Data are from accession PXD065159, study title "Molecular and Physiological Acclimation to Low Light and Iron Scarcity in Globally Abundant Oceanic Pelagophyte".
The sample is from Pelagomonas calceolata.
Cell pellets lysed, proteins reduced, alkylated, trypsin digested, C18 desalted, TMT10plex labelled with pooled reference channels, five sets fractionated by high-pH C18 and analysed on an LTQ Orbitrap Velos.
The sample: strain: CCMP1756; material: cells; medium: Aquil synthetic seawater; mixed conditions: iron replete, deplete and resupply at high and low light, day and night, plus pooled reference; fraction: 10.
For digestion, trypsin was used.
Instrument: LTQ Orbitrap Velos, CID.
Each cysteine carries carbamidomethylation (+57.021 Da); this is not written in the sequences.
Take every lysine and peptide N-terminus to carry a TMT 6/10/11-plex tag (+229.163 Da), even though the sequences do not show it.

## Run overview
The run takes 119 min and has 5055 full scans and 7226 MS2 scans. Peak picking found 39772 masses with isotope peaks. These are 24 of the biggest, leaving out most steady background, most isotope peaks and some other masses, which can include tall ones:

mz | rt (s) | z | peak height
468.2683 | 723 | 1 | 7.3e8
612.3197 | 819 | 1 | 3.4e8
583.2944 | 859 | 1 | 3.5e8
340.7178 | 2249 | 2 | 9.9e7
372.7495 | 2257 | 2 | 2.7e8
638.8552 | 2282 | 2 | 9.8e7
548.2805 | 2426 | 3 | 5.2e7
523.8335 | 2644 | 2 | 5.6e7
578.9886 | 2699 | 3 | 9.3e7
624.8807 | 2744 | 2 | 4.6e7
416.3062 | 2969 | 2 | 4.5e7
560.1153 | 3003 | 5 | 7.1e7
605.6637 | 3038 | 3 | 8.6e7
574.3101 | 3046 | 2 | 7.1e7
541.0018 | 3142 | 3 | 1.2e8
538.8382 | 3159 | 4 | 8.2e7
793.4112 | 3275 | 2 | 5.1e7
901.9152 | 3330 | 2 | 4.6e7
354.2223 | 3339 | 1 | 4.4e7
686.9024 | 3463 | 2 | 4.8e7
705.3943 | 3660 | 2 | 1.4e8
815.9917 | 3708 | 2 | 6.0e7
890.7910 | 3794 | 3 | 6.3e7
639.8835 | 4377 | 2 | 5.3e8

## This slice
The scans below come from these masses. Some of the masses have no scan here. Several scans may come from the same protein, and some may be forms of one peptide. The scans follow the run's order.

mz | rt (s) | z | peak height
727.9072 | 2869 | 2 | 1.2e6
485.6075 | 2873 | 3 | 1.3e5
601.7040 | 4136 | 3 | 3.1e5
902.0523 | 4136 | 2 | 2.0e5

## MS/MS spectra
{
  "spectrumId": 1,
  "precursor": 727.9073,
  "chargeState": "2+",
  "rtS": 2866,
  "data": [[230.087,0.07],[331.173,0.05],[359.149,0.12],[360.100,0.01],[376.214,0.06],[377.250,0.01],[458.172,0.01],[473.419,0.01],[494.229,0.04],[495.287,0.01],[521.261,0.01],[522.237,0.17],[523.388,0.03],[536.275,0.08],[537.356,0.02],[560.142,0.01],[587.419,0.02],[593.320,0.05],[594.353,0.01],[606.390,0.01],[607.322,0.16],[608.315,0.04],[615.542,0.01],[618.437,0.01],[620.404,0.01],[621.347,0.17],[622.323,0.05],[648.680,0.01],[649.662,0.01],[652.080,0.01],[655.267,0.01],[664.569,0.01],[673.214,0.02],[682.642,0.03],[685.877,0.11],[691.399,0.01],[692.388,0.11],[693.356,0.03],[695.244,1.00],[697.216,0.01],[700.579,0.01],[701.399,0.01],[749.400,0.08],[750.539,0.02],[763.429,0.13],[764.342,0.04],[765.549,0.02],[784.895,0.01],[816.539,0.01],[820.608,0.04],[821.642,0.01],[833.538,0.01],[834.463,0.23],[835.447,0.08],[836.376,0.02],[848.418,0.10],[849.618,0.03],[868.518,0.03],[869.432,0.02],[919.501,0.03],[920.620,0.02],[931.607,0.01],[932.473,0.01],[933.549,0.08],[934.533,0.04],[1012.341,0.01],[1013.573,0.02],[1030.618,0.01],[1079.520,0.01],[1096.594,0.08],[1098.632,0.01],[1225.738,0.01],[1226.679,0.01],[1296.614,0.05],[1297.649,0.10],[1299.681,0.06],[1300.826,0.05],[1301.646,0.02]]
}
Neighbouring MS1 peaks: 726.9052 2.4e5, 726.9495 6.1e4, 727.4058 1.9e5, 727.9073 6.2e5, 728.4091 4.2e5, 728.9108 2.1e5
Peak assignments:
| m/z | ion |
|---|---|
| 607.322 | y3 |
| 763.429 | y5 |
| 834.463 | y6 |
| 933.549 | y7 |
| 1096.594 | y8 |
| 621.347 | b3 |
| 692.388 | b4 |
| 749.400 | b5 |
| 919.501 | b7 |
| 1079.520 | b8 |
| 608.315 | y3 iso1 |
Best hit: EYVAGVACK (confident)
Protein: Uncharacterized protein (PCAL00307_LOCUS21552, A0A7S4EDX8)

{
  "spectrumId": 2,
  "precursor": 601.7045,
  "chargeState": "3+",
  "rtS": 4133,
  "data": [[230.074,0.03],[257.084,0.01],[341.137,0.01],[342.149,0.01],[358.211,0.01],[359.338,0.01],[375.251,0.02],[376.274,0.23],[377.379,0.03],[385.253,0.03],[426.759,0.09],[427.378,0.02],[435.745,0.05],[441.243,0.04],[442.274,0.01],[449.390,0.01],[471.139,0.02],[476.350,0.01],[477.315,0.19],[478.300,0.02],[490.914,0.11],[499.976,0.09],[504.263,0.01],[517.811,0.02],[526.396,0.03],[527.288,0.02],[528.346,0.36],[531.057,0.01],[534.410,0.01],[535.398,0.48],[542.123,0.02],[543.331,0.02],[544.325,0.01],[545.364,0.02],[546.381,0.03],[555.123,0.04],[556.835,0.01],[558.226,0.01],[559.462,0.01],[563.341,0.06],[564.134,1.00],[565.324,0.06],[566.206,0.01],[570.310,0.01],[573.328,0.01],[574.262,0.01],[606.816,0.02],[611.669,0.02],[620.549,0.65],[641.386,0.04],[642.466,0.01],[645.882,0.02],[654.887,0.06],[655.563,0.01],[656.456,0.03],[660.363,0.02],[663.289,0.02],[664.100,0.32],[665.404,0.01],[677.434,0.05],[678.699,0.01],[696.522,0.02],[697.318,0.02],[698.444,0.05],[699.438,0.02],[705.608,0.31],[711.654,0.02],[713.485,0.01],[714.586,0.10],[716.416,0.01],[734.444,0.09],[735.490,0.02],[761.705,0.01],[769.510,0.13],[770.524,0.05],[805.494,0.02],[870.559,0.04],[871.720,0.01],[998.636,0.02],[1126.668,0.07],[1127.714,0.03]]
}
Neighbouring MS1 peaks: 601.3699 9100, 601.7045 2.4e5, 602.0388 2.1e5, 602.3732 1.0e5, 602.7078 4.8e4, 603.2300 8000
Peak assignments:
| m/z | ion |
|---|---|
| 376.274 | y1 |
| 477.315 | y2 |
| 677.434 | y4 |
| 734.444 | y5 |
| 805.494 | y6 |
| 517.811 | y8++ |
| 543.331 | b3 |
| 769.510 | b5 |
| 870.559 | b6 |
| 998.636 | b7 |
| 1126.668 | b9 |
| 565.324 | y9-H2O++ |
| 544.325 | b3 iso1 |
| 770.524 | b5 iso1 |
Best hit: VVDLLTQAGISTK (confident)
Protein: glycine--tRNA ligase (PECAL_4P13450, A0A8J2WNC0)

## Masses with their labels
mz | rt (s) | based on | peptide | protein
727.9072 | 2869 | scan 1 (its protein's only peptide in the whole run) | EYVAGVACK | Uncharacterized protein (A0A7S4EDX8) (rests on one peptide)
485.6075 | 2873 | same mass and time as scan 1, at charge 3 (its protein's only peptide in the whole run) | EYVAGVACK | Uncharacterized protein (A0A7S4EDX8) (rests on one peptide)
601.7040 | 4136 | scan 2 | VVDLLTQAGISTK | glycine--tRNA ligase (A0A8J2WNC0)
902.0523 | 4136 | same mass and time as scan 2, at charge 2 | VVDLLTQAGISTK | glycine--tRNA ligase (A0A8J2WNC0)